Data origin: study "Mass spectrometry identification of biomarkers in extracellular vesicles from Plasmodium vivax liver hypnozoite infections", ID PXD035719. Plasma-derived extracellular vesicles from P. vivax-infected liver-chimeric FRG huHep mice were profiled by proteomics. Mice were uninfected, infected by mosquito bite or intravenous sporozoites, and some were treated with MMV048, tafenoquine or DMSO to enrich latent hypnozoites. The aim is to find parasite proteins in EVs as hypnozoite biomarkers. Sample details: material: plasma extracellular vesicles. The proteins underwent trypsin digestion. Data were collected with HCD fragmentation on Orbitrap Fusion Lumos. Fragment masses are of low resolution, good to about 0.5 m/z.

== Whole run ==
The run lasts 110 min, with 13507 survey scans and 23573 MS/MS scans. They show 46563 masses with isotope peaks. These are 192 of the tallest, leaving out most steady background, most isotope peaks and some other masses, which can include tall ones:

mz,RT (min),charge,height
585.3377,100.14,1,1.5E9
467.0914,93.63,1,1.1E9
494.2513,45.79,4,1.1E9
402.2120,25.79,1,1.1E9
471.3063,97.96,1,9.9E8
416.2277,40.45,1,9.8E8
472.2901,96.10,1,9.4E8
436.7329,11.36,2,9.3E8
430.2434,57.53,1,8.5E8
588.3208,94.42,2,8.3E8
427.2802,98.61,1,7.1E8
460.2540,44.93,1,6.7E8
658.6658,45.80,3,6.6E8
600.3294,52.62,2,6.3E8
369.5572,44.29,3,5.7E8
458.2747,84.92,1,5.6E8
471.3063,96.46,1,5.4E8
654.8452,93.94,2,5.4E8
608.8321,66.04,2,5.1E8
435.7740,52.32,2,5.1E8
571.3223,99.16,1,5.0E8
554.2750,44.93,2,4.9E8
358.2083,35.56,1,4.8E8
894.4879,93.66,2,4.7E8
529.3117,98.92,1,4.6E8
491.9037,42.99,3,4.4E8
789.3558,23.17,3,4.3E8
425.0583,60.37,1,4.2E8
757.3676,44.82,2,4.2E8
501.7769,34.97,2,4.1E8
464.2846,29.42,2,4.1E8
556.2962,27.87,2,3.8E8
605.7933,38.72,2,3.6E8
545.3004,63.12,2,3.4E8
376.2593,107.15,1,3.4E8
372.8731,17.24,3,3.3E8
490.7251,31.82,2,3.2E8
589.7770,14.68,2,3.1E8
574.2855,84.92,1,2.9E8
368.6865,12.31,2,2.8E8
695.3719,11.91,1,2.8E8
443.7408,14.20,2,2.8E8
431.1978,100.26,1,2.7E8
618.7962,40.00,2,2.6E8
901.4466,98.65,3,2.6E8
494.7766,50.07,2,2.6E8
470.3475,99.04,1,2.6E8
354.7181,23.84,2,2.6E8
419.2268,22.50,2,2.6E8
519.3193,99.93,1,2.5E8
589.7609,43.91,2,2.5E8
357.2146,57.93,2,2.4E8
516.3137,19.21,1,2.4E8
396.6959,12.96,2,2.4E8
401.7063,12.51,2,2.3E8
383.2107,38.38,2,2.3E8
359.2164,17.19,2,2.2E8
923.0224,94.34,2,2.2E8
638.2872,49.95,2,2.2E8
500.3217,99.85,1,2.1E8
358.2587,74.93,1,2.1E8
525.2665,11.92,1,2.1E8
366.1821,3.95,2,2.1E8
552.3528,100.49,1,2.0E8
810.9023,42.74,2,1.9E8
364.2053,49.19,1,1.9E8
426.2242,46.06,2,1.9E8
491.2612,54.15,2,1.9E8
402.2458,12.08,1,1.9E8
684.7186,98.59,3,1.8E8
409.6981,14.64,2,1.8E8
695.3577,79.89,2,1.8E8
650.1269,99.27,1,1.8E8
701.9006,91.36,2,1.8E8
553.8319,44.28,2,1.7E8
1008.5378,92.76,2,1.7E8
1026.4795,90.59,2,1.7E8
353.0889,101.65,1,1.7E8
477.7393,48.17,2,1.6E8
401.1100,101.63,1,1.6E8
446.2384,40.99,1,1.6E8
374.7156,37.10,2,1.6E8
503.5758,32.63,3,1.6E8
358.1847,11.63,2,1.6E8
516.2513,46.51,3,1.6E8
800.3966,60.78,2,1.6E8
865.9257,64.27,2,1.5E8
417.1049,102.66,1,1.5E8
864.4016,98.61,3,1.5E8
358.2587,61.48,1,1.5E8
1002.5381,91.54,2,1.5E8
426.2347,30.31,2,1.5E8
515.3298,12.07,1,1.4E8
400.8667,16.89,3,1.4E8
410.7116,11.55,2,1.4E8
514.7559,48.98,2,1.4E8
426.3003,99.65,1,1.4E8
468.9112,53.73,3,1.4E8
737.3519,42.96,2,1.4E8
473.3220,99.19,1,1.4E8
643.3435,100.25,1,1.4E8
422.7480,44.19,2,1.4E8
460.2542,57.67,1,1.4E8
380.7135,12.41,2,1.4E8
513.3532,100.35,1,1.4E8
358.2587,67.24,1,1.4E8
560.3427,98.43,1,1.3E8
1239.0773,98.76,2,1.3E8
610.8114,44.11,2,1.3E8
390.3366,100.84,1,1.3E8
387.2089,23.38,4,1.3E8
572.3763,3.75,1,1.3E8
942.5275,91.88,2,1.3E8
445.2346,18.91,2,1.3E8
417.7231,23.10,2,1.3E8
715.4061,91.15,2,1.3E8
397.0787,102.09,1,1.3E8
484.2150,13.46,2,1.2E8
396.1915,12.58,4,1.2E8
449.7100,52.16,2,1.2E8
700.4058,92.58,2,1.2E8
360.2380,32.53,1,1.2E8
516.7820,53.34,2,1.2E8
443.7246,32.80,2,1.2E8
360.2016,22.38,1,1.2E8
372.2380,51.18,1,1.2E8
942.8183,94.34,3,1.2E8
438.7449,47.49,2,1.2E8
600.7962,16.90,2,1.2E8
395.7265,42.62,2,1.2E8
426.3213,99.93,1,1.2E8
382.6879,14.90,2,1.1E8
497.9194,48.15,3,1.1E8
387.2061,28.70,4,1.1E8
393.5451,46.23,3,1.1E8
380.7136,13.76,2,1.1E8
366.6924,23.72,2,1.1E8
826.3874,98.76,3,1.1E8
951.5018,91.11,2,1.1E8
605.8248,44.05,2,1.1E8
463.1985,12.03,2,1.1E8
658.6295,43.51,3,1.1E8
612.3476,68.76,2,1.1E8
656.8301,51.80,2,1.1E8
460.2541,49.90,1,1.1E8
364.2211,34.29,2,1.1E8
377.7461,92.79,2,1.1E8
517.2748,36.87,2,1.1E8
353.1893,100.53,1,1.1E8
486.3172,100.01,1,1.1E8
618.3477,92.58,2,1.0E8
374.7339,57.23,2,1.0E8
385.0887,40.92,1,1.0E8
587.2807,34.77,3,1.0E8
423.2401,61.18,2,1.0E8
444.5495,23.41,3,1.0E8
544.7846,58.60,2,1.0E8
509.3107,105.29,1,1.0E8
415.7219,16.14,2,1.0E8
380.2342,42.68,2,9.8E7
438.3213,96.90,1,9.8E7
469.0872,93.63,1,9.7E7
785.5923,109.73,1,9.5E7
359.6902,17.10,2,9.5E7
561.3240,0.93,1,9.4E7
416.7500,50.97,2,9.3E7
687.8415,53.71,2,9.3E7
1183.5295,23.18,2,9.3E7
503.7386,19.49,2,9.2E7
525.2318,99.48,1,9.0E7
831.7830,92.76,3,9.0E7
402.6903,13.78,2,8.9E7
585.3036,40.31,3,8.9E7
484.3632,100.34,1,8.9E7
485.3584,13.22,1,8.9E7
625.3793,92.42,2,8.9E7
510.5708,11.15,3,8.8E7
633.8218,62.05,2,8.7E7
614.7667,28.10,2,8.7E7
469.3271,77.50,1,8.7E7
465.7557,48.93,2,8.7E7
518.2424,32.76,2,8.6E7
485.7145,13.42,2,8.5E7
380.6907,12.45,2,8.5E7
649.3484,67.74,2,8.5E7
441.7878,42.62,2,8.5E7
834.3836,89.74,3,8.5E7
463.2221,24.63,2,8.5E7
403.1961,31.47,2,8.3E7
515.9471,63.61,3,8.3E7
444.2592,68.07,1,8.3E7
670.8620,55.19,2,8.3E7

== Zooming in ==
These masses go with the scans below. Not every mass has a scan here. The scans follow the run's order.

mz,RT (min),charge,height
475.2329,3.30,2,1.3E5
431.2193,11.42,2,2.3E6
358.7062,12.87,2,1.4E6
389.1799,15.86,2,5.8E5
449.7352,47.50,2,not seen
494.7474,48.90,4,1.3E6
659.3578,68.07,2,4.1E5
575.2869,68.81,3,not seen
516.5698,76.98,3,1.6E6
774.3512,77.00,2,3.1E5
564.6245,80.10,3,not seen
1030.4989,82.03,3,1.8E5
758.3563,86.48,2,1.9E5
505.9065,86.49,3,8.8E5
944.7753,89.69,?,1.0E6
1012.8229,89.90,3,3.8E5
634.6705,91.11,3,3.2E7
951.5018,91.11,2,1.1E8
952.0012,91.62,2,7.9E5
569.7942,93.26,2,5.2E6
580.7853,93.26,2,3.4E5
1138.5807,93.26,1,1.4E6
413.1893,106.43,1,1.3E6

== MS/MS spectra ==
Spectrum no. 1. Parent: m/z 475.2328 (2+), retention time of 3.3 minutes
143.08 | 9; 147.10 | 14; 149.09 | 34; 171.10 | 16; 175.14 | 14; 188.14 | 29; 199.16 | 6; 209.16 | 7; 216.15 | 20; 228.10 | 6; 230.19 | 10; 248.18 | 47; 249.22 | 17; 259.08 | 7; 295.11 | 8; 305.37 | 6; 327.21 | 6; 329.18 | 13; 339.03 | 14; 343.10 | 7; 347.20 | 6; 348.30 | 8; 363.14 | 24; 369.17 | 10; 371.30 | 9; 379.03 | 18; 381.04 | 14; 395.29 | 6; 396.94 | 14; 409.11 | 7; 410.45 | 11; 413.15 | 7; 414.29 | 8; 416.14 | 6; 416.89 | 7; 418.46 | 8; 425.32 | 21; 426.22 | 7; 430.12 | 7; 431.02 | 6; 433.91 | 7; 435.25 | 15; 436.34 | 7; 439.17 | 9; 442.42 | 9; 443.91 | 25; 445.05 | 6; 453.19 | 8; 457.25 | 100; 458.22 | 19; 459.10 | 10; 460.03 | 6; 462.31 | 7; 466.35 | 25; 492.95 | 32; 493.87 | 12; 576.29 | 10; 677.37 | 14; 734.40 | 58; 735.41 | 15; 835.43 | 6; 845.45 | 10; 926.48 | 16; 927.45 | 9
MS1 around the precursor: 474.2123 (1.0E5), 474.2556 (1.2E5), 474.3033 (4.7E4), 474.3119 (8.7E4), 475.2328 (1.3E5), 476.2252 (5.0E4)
Fragment ions:
147.10  y1 +K
248.18  y2 +T
363.14  y3 +D
462.31  y4 +V
576.29  y5 +N
677.37  y6 +T
734.40  y7 +G
835.43  y8 +T
418.46  y8++
216.15  b2 +NT
230.19  y2-H2O
199.16  b2-NH3
188.14  a2
466.35  p-H2O++
735.41  y7 M+1
First choice: NTGTNVDTK
Estimated probability: 99%

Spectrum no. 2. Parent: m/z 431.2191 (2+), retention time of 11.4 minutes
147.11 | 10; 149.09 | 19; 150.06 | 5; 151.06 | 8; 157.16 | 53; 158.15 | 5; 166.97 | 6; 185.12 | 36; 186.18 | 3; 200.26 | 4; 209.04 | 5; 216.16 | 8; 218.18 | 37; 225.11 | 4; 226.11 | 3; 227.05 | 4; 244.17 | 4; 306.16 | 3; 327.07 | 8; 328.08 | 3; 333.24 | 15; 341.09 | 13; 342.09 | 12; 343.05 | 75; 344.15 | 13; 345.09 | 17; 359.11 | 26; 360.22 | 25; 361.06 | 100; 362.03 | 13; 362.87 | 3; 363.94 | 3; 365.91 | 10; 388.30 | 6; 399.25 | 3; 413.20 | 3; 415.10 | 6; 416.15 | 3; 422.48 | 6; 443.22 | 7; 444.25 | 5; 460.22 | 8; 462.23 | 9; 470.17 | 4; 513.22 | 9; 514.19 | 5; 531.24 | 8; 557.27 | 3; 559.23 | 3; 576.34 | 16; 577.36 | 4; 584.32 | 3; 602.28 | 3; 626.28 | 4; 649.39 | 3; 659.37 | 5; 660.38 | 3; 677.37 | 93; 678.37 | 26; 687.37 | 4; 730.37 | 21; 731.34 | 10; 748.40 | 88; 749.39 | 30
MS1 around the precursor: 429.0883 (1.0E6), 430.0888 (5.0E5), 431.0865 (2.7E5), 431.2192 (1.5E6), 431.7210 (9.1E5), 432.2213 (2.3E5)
Fragment ions:
147.11  y1 +K
218.18  y2 +A
333.24  y3 +D
462.23  y4 +E
576.34  y5 +N
677.37  y6 +T
748.40  y7 +A
185.12  b2 +IA
200.26  y2-H2O
559.23  y5-NH3
659.37  y6-H2O
730.37  y7-H2O
626.28  b6-H2O
157.16  a2
687.37  a7
577.36  y5 M+1
678.37  y6 M+1
749.39  y7 M+1
First choice: IATNEDAK
Estimated probability: 99%

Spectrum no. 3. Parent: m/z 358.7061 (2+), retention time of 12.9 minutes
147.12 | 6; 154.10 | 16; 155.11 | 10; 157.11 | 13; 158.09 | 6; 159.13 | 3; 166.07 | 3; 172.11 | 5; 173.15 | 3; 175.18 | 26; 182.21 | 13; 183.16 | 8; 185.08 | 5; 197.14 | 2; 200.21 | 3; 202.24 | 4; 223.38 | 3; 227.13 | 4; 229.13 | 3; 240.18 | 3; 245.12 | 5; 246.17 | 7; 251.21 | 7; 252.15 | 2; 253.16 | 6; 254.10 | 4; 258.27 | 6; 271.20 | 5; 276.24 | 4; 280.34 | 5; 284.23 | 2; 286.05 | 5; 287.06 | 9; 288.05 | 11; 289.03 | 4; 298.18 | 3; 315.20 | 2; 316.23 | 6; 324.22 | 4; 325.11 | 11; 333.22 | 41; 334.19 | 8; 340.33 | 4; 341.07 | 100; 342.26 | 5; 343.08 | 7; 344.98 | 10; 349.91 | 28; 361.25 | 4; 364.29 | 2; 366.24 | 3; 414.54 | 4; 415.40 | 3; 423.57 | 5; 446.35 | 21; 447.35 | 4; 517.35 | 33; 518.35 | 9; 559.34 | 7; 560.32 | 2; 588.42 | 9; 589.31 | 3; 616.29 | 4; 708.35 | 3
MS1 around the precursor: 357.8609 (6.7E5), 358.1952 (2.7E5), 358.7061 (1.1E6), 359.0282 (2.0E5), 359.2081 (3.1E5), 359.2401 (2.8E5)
Fragment ions:
175.18  y1 +R
246.17  y2 +A
333.22  y3 +S
446.35  y4 +L
517.35  y5 +A
588.42  y6 +A
200.21  b2 +QA
271.20  b3 +A
157.11  y1-H2O
229.13  y2-NH3
315.20  y3-H2O
316.23  y3-NH3
182.21  b2-H2O
253.16  b3-H2O
366.24  b4-H2O
172.11  a2
349.91  p-H2O++
447.35  y4 M+1
518.35  y5 M+1
589.31  y6 M+1
First choice: QAALSAR
Estimated probability: 99%

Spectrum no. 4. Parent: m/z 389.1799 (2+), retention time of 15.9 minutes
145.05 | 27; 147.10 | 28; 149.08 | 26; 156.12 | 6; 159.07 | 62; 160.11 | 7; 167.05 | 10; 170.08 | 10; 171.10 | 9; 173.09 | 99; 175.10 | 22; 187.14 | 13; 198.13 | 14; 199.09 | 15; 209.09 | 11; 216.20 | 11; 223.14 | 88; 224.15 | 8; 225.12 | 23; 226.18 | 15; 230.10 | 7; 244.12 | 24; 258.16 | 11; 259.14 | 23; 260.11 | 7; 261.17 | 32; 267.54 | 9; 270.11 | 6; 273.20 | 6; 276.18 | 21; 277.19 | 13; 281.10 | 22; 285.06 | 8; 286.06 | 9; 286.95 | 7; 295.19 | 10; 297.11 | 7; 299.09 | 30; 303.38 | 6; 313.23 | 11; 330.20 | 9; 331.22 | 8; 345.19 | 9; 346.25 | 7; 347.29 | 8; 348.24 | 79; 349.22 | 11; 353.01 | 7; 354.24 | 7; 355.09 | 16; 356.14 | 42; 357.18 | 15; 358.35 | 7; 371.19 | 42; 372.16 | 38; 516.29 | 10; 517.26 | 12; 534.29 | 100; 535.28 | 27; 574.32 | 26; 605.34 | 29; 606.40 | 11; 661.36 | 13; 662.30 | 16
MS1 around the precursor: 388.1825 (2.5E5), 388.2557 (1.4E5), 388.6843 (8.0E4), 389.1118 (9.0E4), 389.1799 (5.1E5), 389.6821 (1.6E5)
Fragment ions:
147.10  y1 +K
261.17  y2 +N
348.24  y3 +S
534.29  y4 +W
605.34  y5 +A
303.38  y5++
662.30  y6 +G
173.09  b2 +DG
244.12  b3 +A
517.26  b5 +WS
330.20  y3-H2O
516.29  y4-H2O
145.05  a2
216.20  a3
159.07  immonium W
535.28  y4 M+1
606.40  y5 M+1
First choice: DGAWSNK
Estimated probability: 99%

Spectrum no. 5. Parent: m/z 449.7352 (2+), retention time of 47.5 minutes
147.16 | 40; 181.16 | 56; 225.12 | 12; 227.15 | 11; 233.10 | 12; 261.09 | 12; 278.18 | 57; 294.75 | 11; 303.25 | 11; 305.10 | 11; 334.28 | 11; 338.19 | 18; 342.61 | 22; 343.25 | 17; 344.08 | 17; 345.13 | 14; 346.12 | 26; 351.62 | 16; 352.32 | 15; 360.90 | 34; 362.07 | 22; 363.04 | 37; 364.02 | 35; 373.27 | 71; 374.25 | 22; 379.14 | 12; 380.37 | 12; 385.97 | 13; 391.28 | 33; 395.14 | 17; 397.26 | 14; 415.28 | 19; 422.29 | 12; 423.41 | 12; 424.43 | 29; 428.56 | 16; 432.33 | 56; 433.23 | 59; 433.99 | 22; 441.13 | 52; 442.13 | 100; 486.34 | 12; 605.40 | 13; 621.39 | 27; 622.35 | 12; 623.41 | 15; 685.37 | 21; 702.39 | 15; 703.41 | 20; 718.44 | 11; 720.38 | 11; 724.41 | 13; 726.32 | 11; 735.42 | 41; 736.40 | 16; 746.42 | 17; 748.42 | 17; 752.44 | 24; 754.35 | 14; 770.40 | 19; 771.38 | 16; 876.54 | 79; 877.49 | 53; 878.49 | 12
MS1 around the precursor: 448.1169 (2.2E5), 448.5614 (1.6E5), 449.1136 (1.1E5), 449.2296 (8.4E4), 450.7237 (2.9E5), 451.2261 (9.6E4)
Fragment ions:
147.16  y1 +K
395.14  y3 +PE(+21.98)
621.39  y5 +LL
735.42  y6 +N
278.18  b2 +YN
391.28  b3 +L
752.44  b6 +LPE(+21.98)
718.44  y6-NH3
261.09  b2-NH3
373.27  b3-H2O
486.34  b4-H2O
441.13  p-H2O++
622.35  y5 M+1
736.40  y6 M+1
First choice: YNLLPEK and a sodium ion in place of a proton (+21.982 Da), position not fixed by the fragments
Estimated probability: 45%
Alternative assignments: YNILPEK and a sodium ion in place of a proton (+21.982 Da), position not fixed by the fragments 45%
The I/L forms fit the peaks equally well.

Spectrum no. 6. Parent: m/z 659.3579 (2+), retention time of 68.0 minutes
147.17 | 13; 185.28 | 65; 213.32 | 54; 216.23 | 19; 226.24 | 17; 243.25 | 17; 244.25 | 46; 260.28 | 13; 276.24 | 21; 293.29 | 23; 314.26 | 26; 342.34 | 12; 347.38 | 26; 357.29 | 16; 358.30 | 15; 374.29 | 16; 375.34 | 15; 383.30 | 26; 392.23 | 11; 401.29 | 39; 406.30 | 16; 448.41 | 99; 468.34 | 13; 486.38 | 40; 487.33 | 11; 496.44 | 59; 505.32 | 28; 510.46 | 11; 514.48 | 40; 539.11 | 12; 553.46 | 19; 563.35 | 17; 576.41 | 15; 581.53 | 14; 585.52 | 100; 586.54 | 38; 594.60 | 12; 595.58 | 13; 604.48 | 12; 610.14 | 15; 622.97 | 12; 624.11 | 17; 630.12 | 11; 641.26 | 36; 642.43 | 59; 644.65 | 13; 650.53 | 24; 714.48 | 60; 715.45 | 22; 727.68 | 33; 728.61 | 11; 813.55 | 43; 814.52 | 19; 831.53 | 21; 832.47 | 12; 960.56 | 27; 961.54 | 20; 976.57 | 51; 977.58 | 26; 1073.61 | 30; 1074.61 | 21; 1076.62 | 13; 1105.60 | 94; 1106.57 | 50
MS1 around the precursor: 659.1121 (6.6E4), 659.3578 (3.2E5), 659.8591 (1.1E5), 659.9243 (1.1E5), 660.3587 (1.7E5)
Fragment ions:
276.24  y2 +TR
375.34  y3 +V
585.52  y5 +PL
293.29  y5++
714.48  y6 +E
813.55  y7 +V
976.57  y8 +M(+31.99)
1105.60  y9 +E
553.46  y9++
610.14  y10++ +L
213.32  b2 +VL
342.34  b3 +E
505.32  b4 +M(+31.99)
604.48  b5 +V
357.29  y3-H2O
185.28  a2
314.26  a3
576.41  a5
650.53  p-H2O++
586.54  y5 M+1
715.45  y6 M+1
814.52  y7 M+1
977.58  y8 M+1
1106.57  y9 M+1
First choice: VLEM(+31.99)VEPLVTR
Estimated probability: 90%

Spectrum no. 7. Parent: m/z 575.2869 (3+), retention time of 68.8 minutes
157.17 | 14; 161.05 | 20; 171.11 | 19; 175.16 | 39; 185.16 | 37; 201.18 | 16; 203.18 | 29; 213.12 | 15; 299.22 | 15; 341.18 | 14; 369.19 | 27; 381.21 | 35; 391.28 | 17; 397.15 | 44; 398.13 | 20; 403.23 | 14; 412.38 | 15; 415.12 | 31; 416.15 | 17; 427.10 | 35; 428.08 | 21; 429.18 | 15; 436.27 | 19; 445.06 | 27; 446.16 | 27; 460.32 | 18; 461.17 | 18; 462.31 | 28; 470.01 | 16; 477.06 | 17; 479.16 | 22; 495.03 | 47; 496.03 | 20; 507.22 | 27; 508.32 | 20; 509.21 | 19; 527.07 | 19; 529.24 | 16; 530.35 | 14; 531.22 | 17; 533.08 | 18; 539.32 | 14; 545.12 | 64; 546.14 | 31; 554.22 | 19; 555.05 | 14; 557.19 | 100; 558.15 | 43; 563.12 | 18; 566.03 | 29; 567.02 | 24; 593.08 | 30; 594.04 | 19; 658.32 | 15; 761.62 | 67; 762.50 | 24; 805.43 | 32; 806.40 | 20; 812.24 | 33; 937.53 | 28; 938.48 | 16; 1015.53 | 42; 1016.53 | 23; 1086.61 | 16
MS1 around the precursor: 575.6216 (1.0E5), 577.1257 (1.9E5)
Fragment ions: no ion series assigned
First choice: no reliable match

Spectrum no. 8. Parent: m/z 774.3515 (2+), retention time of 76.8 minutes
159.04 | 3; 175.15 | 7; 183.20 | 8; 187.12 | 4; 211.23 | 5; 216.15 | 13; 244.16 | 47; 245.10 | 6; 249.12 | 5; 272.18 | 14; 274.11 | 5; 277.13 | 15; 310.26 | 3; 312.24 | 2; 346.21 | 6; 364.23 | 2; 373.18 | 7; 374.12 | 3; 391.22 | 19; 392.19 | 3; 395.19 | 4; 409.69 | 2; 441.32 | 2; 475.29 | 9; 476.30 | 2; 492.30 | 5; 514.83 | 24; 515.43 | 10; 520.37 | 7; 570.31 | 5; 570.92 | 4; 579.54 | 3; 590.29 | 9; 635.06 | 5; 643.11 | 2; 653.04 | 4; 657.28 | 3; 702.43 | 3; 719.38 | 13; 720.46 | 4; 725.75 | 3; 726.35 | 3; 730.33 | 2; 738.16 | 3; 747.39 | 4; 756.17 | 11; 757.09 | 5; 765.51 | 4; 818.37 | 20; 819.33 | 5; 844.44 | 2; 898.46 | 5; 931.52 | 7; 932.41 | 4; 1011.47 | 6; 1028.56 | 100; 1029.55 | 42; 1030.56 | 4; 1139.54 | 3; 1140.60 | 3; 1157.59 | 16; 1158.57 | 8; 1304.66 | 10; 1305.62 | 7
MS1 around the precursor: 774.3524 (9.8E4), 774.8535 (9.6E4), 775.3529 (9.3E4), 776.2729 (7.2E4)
Fragment ions:
175.15  y1 +R
312.24  y2 +H
475.29  y3 +M(+31.99)
590.29  y4 +D
719.38  y5 +E
818.37  y6 +V
409.69  y6++
931.52  y7 +I
1028.56  y8 +P
514.83  y8++
1157.59  y9 +E
1304.66  y10 +F
653.04  y10++
244.16  b2 +GW
391.22  b3 +F
520.37  b4 +E
730.33  b6 +PI
1011.47  y8-NH3
1139.54  y9-H2O
373.18  b3-H2O
216.15  a2
492.30  a4
765.51  p-H2O++
159.04  immonium W
392.19  b3 M+1
476.30  y3 M+1
720.46  y5 M+1
819.33  y6 M+1
932.41  y7 M+1
1029.55  y8 M+1
1158.57  y9 M+1
1305.62  y10 M+1
First choice: GWFEPIVEDM(+31.99)HR
Estimated probability: 90%

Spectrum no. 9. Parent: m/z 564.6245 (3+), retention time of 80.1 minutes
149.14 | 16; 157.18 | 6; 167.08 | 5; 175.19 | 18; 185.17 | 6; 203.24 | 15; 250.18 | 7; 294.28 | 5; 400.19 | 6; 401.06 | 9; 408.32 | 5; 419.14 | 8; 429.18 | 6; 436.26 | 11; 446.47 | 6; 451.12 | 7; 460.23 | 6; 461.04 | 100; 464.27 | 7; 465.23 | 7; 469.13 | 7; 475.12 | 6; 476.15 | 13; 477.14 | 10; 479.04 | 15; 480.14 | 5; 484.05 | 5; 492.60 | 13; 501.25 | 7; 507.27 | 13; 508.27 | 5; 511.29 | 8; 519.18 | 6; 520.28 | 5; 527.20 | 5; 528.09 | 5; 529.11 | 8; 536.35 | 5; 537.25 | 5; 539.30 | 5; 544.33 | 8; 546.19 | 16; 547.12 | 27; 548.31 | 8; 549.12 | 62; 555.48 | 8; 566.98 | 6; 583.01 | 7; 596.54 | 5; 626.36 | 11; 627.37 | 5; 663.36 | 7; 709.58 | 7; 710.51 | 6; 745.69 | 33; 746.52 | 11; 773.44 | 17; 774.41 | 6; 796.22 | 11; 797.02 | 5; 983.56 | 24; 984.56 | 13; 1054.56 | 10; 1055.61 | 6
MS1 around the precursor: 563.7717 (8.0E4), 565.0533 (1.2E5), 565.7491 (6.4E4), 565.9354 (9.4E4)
Fragment ions:
294.28  y2 +FK
408.32  y3 +N
539.30  y4 +M
626.36  y5 +S
773.44  y6 +F
983.56  y8 +PI
492.60  y8++
1054.56  y9 +A
596.54  y10++ +H
745.69  y13++ +ANL
796.22  y14++ +T
203.24  b2 +TT
501.25  b5 +ANL
460.23  b9++
185.17  b2-H2O
175.19  a2
627.37  y5 M+1
774.41  y6 M+1
984.56  y8 M+1
1055.61  y9 M+1
First choice: TTANLHAPIFSMNFK
Estimated probability: 99%

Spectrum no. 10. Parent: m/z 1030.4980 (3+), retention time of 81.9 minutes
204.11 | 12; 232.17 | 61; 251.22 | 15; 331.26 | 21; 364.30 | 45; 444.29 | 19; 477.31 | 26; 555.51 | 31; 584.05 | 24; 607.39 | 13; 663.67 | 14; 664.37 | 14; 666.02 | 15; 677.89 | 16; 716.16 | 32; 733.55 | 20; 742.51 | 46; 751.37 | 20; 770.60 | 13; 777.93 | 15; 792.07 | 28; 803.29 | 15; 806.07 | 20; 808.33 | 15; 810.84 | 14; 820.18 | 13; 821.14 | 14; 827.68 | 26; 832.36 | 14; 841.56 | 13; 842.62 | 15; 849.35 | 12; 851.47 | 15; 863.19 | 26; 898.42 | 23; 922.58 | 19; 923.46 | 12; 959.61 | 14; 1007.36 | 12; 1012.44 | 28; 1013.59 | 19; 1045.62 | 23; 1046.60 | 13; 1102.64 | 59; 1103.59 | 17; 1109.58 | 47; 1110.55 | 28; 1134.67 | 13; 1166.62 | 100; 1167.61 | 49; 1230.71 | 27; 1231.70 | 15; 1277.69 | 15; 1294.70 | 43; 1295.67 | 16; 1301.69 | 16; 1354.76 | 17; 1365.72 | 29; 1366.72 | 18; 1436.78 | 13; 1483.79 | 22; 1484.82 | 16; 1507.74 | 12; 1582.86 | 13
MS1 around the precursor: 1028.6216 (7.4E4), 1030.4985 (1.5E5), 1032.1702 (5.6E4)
Fragment ions:
232.17  y2 +GR
331.26  y3 +V
444.29  y4 +L
607.39  y5 +Y
664.37  y6 +G
751.37  y7 +S
1012.44  y9 +NM(+15.99)
1109.58  y10 +P
555.51  y10++
1166.62  y11 +G
584.05  y11++
1294.70  y12 +Q
1365.72  y13 +A
1436.78  y14 +A
1507.74  y15 +A
251.22  b2 +IH
364.30  b3 +I
477.31  b4 +L
808.33  b7 +PSM(+15.99)
922.58  b8 +N
1134.67  b10 +PD
677.89  b12++ +GY
1483.79  b13 +E
742.51  b13++
1582.86  b14 +V
792.07  b14++
827.68  b15++ +A
863.19  b16++ +A
1277.69  y12-NH3
898.42  y8 or b17++
1354.76  b12 or y26-H2O++
923.46  b8 M+1
1013.59  y9 M+1
1110.55  y10 M+1
1167.61  y11 M+1
1295.67  y12 M+1
1366.72  y13 M+1
1484.82  b13 M+1
First choice: IHILPSM(+15.99)NPDGYEVAAAQGPNM(+15.99)SGYLVGR
Estimated probability: 99%

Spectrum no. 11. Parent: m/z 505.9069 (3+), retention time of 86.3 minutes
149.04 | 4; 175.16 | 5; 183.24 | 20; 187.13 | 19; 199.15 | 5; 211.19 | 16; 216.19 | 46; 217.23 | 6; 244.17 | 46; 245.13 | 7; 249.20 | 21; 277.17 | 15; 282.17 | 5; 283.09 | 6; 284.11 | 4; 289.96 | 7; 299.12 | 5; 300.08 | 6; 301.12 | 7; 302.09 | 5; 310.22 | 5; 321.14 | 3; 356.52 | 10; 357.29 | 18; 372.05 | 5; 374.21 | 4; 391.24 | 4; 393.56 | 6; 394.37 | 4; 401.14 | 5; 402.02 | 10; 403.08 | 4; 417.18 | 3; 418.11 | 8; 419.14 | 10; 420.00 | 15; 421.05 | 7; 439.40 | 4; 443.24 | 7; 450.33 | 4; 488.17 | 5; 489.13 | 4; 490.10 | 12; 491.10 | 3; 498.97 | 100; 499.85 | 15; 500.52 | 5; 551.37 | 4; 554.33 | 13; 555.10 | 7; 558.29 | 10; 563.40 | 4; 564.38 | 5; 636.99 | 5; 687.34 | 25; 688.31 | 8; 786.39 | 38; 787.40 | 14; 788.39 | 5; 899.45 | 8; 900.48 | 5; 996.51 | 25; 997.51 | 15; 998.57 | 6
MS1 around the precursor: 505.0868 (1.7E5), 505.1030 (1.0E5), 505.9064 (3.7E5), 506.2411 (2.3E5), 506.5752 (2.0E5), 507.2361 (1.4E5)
Relative to scan 8, this peptide measures about 31.99 Da lighter. Recurring here: scan 8's b2, b3 and y1. Moved by the same mass: that scan's y3 to 443.24, y4 to 558.29, y5 to 687.34, y6 to 786.39, y7 to 899.45.
Fragment ions:
175.16  y1 +R
443.24  y3 +MH
558.29  y4 +D
687.34  y5 +E
786.39  y6 +V
899.45  y7 +I
450.33  y7++
996.51  y8 +P
498.97  y8++
563.40  y9++ +E
636.99  y10++ +F
244.17  b2 +GW
391.24  b3 +F
554.33  y9-H2O++
216.19  a2
688.31  y5 M+1
787.40  y6 M+1
900.48  y7 M+1
997.51  y8 M+1
First choice: GWFEPIVEDMHR
Estimated probability: 99%

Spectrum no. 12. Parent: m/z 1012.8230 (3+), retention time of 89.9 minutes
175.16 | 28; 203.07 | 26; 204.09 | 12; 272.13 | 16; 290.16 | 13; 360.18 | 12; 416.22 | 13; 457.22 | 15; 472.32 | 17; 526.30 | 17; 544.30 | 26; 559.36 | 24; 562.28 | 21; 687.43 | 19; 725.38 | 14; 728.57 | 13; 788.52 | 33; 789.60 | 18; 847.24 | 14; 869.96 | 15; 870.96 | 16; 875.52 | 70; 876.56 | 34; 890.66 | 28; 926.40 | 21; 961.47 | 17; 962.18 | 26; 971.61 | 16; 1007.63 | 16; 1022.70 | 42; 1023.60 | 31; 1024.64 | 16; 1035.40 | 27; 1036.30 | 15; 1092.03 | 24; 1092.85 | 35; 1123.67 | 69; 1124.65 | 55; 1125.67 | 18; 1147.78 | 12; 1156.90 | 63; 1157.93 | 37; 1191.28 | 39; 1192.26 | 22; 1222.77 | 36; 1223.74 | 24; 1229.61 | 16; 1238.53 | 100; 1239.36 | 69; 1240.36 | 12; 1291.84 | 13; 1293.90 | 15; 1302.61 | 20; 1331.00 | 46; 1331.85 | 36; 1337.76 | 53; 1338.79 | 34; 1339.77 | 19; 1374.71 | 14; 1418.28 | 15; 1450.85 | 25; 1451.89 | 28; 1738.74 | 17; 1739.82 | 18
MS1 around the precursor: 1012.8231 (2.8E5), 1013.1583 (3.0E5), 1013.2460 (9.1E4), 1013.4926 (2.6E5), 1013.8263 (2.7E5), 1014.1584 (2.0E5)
Fragment ions:
175.16  y1 +R
472.32  y4 +ALL
559.36  y5 +S
687.43  y6 +Q
788.52  y7 +T
875.52  y8 +S
1022.70  y9 +F
1123.67  y10 +T
1222.77  y11 +V
1337.76  y12 +D
1450.85  y13 +L
847.24  y15++ +NK
890.66  y16++ +S
926.40  y17++ +A
961.47  y18++ +A
1035.40  y19++ +F
1092.03  y20++ +N
728.57  y20+++
1156.90  y21++ +E
1238.53  y22++ +Y
1302.61  y23++ +Q
1331.00  y24++ +G
203.07  b2 +SD
290.16  b3 +S
562.28  b6 +SGQ
725.38  b7 +Y
1147.78  y21-H2O++
272.13  b3-H2O
416.22  b5-H2O
544.30  b6-H2O
789.60  y7 M+1
876.56  y8 M+1
1023.60  y9 M+1
1124.65  y10 M+1
1223.74  y11 M+1
1338.79  y12 M+1
1451.89  y13 M+1
First choice: SDSSGQYENFAASNKLDVTFSTQSALLR
Estimated probability: 99%

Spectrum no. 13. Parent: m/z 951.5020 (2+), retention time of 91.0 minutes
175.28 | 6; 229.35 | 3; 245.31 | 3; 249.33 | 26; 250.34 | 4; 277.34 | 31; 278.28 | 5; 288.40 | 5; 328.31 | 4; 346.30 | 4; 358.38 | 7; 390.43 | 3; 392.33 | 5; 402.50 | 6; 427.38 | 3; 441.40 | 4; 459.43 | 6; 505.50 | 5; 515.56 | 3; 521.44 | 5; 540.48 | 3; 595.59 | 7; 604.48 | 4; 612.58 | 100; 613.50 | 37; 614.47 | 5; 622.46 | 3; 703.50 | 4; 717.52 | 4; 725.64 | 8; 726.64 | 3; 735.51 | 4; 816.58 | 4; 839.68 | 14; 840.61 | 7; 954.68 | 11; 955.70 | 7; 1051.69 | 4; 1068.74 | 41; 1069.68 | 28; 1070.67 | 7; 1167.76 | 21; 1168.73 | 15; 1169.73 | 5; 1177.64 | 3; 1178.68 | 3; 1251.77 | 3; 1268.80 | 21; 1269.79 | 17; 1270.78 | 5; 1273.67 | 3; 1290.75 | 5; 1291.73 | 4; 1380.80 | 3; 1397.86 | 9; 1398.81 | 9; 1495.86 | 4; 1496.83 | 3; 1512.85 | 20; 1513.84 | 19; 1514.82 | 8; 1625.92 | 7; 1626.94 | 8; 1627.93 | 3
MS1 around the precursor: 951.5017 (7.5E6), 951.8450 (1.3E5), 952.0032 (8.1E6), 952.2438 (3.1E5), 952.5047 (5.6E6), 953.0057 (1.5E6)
Fragment ions:
175.28  y1 +R
288.40  y2 +L
402.50  y3 +N
515.56  y4 +L
612.58  y5 +P
725.64  y6 +I
839.68  y7 +N
954.68  y8 +D
1068.74  y9 +N
1167.76  y10 +V
1268.80  y11 +T
1397.86  y12 +E
1512.85  y13 +D
1625.92  y14 +I
277.34  b2 +LY
390.43  b3 +I
505.50  b4 +D
735.51  b6 +ET
1177.64  b10
1290.75  b11 +I
595.59  y5-NH3
1051.69  y9-NH3
1251.77  y11-NH3
1380.80  y12-NH3
1495.86  y13-NH3
717.52  b6-H2O
816.58  b7-H2O
1273.67  b11-NH3
249.33  a2
613.50  y5 M+1
726.64  y6 M+1
840.61  y7 M+1
955.70  y8 M+1
1069.68  y9 M+1
1168.73  y10 M+1
1269.79  y11 M+1
1291.73  b11 M+1
1398.81  y12 M+1
1496.83  y13-NH3 M+1
1513.84  y13 M+1
1626.94  y14 M+1
First choice: LYIDETVNDNIPLNLR
Estimated probability: 99%

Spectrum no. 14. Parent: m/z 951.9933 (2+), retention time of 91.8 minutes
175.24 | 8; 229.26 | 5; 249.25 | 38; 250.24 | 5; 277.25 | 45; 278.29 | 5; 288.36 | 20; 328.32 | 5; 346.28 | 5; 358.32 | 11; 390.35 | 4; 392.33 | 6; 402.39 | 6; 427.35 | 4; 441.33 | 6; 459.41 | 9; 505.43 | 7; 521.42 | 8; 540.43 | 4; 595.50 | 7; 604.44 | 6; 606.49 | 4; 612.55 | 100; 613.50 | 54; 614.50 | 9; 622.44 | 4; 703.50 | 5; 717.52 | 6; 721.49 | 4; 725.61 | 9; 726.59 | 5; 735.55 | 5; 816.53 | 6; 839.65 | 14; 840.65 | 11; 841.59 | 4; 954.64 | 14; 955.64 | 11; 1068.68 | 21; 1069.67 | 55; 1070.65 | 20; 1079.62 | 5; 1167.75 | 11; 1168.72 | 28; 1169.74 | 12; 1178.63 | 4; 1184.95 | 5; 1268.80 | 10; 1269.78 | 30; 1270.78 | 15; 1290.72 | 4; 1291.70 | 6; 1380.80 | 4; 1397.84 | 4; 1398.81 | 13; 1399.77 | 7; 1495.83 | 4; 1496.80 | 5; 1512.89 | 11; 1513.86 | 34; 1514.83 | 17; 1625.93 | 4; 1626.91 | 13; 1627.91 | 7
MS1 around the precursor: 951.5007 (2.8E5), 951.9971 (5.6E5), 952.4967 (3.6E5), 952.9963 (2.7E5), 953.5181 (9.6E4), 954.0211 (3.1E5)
Against scan 13, the neutral mass is about 0.98 Da heavier. The peaks in common include that scan's b6, y1, y2, y3, y5, y6, y7 and y8.
Fragment ions:
175.24  y1 +R
288.36  y2 +L
402.39  y3 +N
612.55  y5 +PL
725.61  y6 +I
839.65  y7 +N
954.64  y8 +D
1069.67  y9 +N(+0.98)
1168.72  y10 +V
1269.78  y11 +T
1398.81  y12 +E
1513.86  y13 +D
1626.91  y14 +I
277.25  b2 +LY
390.35  b3 +I
505.43  b4 +D
735.55  b6 +ET
1178.63  b10
1291.70  b11 +I
595.50  y5-NH3
1380.80  y12-H2O
1495.83  y13-H2O
1496.80  y13-NH3
717.52  b6-H2O
816.53  b7-H2O
249.25  a2
606.49  a5
726.59  y6 M+1
955.64  y8 M+1
1070.65  y9 M+1
1169.74  y10 M+1
1270.78  y11 M+1
1399.77  y12 M+1
1514.83  y13 M+1
1627.91  y14 M+1
First choice: LYIDETVN(+0.98)DNIPLNLR
Estimated probability: 90%
Alternative assignments: LYIDETVNDN(+0.98)IPLNLR 5%
The site of the modification is ambiguous.

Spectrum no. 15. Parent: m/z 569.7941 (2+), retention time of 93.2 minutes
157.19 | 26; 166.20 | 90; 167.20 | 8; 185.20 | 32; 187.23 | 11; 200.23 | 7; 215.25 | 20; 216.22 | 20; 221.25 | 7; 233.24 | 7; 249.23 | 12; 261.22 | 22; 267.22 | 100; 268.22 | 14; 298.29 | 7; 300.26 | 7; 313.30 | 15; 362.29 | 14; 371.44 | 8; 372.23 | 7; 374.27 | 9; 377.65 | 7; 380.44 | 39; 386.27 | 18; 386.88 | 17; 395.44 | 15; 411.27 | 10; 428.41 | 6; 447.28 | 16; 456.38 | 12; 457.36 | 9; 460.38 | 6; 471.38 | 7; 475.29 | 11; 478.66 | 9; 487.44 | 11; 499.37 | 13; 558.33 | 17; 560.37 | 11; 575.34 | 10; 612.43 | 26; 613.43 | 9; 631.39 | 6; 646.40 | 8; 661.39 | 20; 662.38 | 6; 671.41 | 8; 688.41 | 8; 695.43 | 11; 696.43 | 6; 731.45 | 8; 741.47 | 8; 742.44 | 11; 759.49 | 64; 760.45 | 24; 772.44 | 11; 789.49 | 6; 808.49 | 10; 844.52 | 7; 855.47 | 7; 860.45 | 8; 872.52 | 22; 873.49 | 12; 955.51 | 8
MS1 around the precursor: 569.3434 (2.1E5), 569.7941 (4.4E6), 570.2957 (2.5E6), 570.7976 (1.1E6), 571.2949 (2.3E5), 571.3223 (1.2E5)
Fragment ions:
166.20  y1 +F
267.22  y2 +T
380.44  y3 +I
185.20  b2 +LA
313.30  b3 +Q
499.37  b5 +GE
612.43  b6 +L
759.49  b7 +M(+15.99)
872.52  b8 +I
249.23  y2-H2O
362.29  y3-H2O
808.49  y7-H2O
741.47  b7-H2O
742.44  b7-NH3
855.47  b8-NH3
955.51  b9-H2O
157.19  a2
471.38  a5
731.45  a7
844.52  a8
613.43  b6 M+1
760.45  b7 M+1
873.49  b8 M+1
First choice: LAQGELM(+15.99)ITF
Estimated probability: 99%

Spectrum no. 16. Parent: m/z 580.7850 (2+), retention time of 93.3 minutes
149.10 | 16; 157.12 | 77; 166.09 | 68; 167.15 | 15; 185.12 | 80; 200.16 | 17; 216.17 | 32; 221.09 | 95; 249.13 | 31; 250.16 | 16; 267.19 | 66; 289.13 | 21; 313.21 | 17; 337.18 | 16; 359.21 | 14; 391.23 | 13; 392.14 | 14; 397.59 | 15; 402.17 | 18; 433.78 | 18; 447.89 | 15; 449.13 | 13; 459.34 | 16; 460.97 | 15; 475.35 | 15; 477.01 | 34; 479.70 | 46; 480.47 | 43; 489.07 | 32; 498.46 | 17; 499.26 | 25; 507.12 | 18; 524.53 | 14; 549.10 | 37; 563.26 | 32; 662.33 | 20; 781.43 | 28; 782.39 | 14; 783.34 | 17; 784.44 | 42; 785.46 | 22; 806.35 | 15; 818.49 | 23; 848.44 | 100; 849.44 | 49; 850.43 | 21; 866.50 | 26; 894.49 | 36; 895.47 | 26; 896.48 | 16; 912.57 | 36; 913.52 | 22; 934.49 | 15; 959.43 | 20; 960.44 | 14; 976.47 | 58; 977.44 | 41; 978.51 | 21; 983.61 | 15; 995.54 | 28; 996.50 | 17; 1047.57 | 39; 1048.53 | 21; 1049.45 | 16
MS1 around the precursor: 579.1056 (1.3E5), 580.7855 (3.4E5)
Fragment ions: no ion series assigned
First choice: none found

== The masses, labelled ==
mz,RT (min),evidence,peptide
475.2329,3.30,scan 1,NTGTNVDTK
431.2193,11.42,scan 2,IATNEDAK
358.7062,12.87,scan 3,QAALSAR
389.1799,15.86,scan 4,DGAWSNK
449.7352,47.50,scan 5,"YNLLPEK and a sodium ion in place of a proton (+21.982 Da), position not fixed by the fragments (I or L uncertain)"
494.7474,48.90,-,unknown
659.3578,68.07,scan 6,VLEM(+31.99)VEPLVTR
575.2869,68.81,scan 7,unknown
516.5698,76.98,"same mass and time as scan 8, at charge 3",GWFEPIVEDM(+31.99)HR
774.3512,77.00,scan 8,GWFEPIVEDM(+31.99)HR
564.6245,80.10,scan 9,TTANLHAPIFSMNFK
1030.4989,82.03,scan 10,IHILPSM(+15.99)NPDGYEVAAAQGPNM(+15.99)SGYLVGR
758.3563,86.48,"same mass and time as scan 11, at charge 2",GWFEPIVEDMHR
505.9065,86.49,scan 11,GWFEPIVEDMHR
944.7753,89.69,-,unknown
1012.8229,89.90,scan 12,SDSSGQYENFAASNKLDVTFSTQSALLR
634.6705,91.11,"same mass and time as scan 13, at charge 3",LYIDETVNDNIPLNLR
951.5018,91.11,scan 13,LYIDETVNDNIPLNLR
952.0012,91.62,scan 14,LYIDETVN(+0.98)DNIPLNLR (site uncertain)
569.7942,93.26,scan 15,LAQGELM(+15.99)ITF
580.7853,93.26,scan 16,unknown
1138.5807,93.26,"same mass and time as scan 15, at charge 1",LAQGELM(+15.99)ITF
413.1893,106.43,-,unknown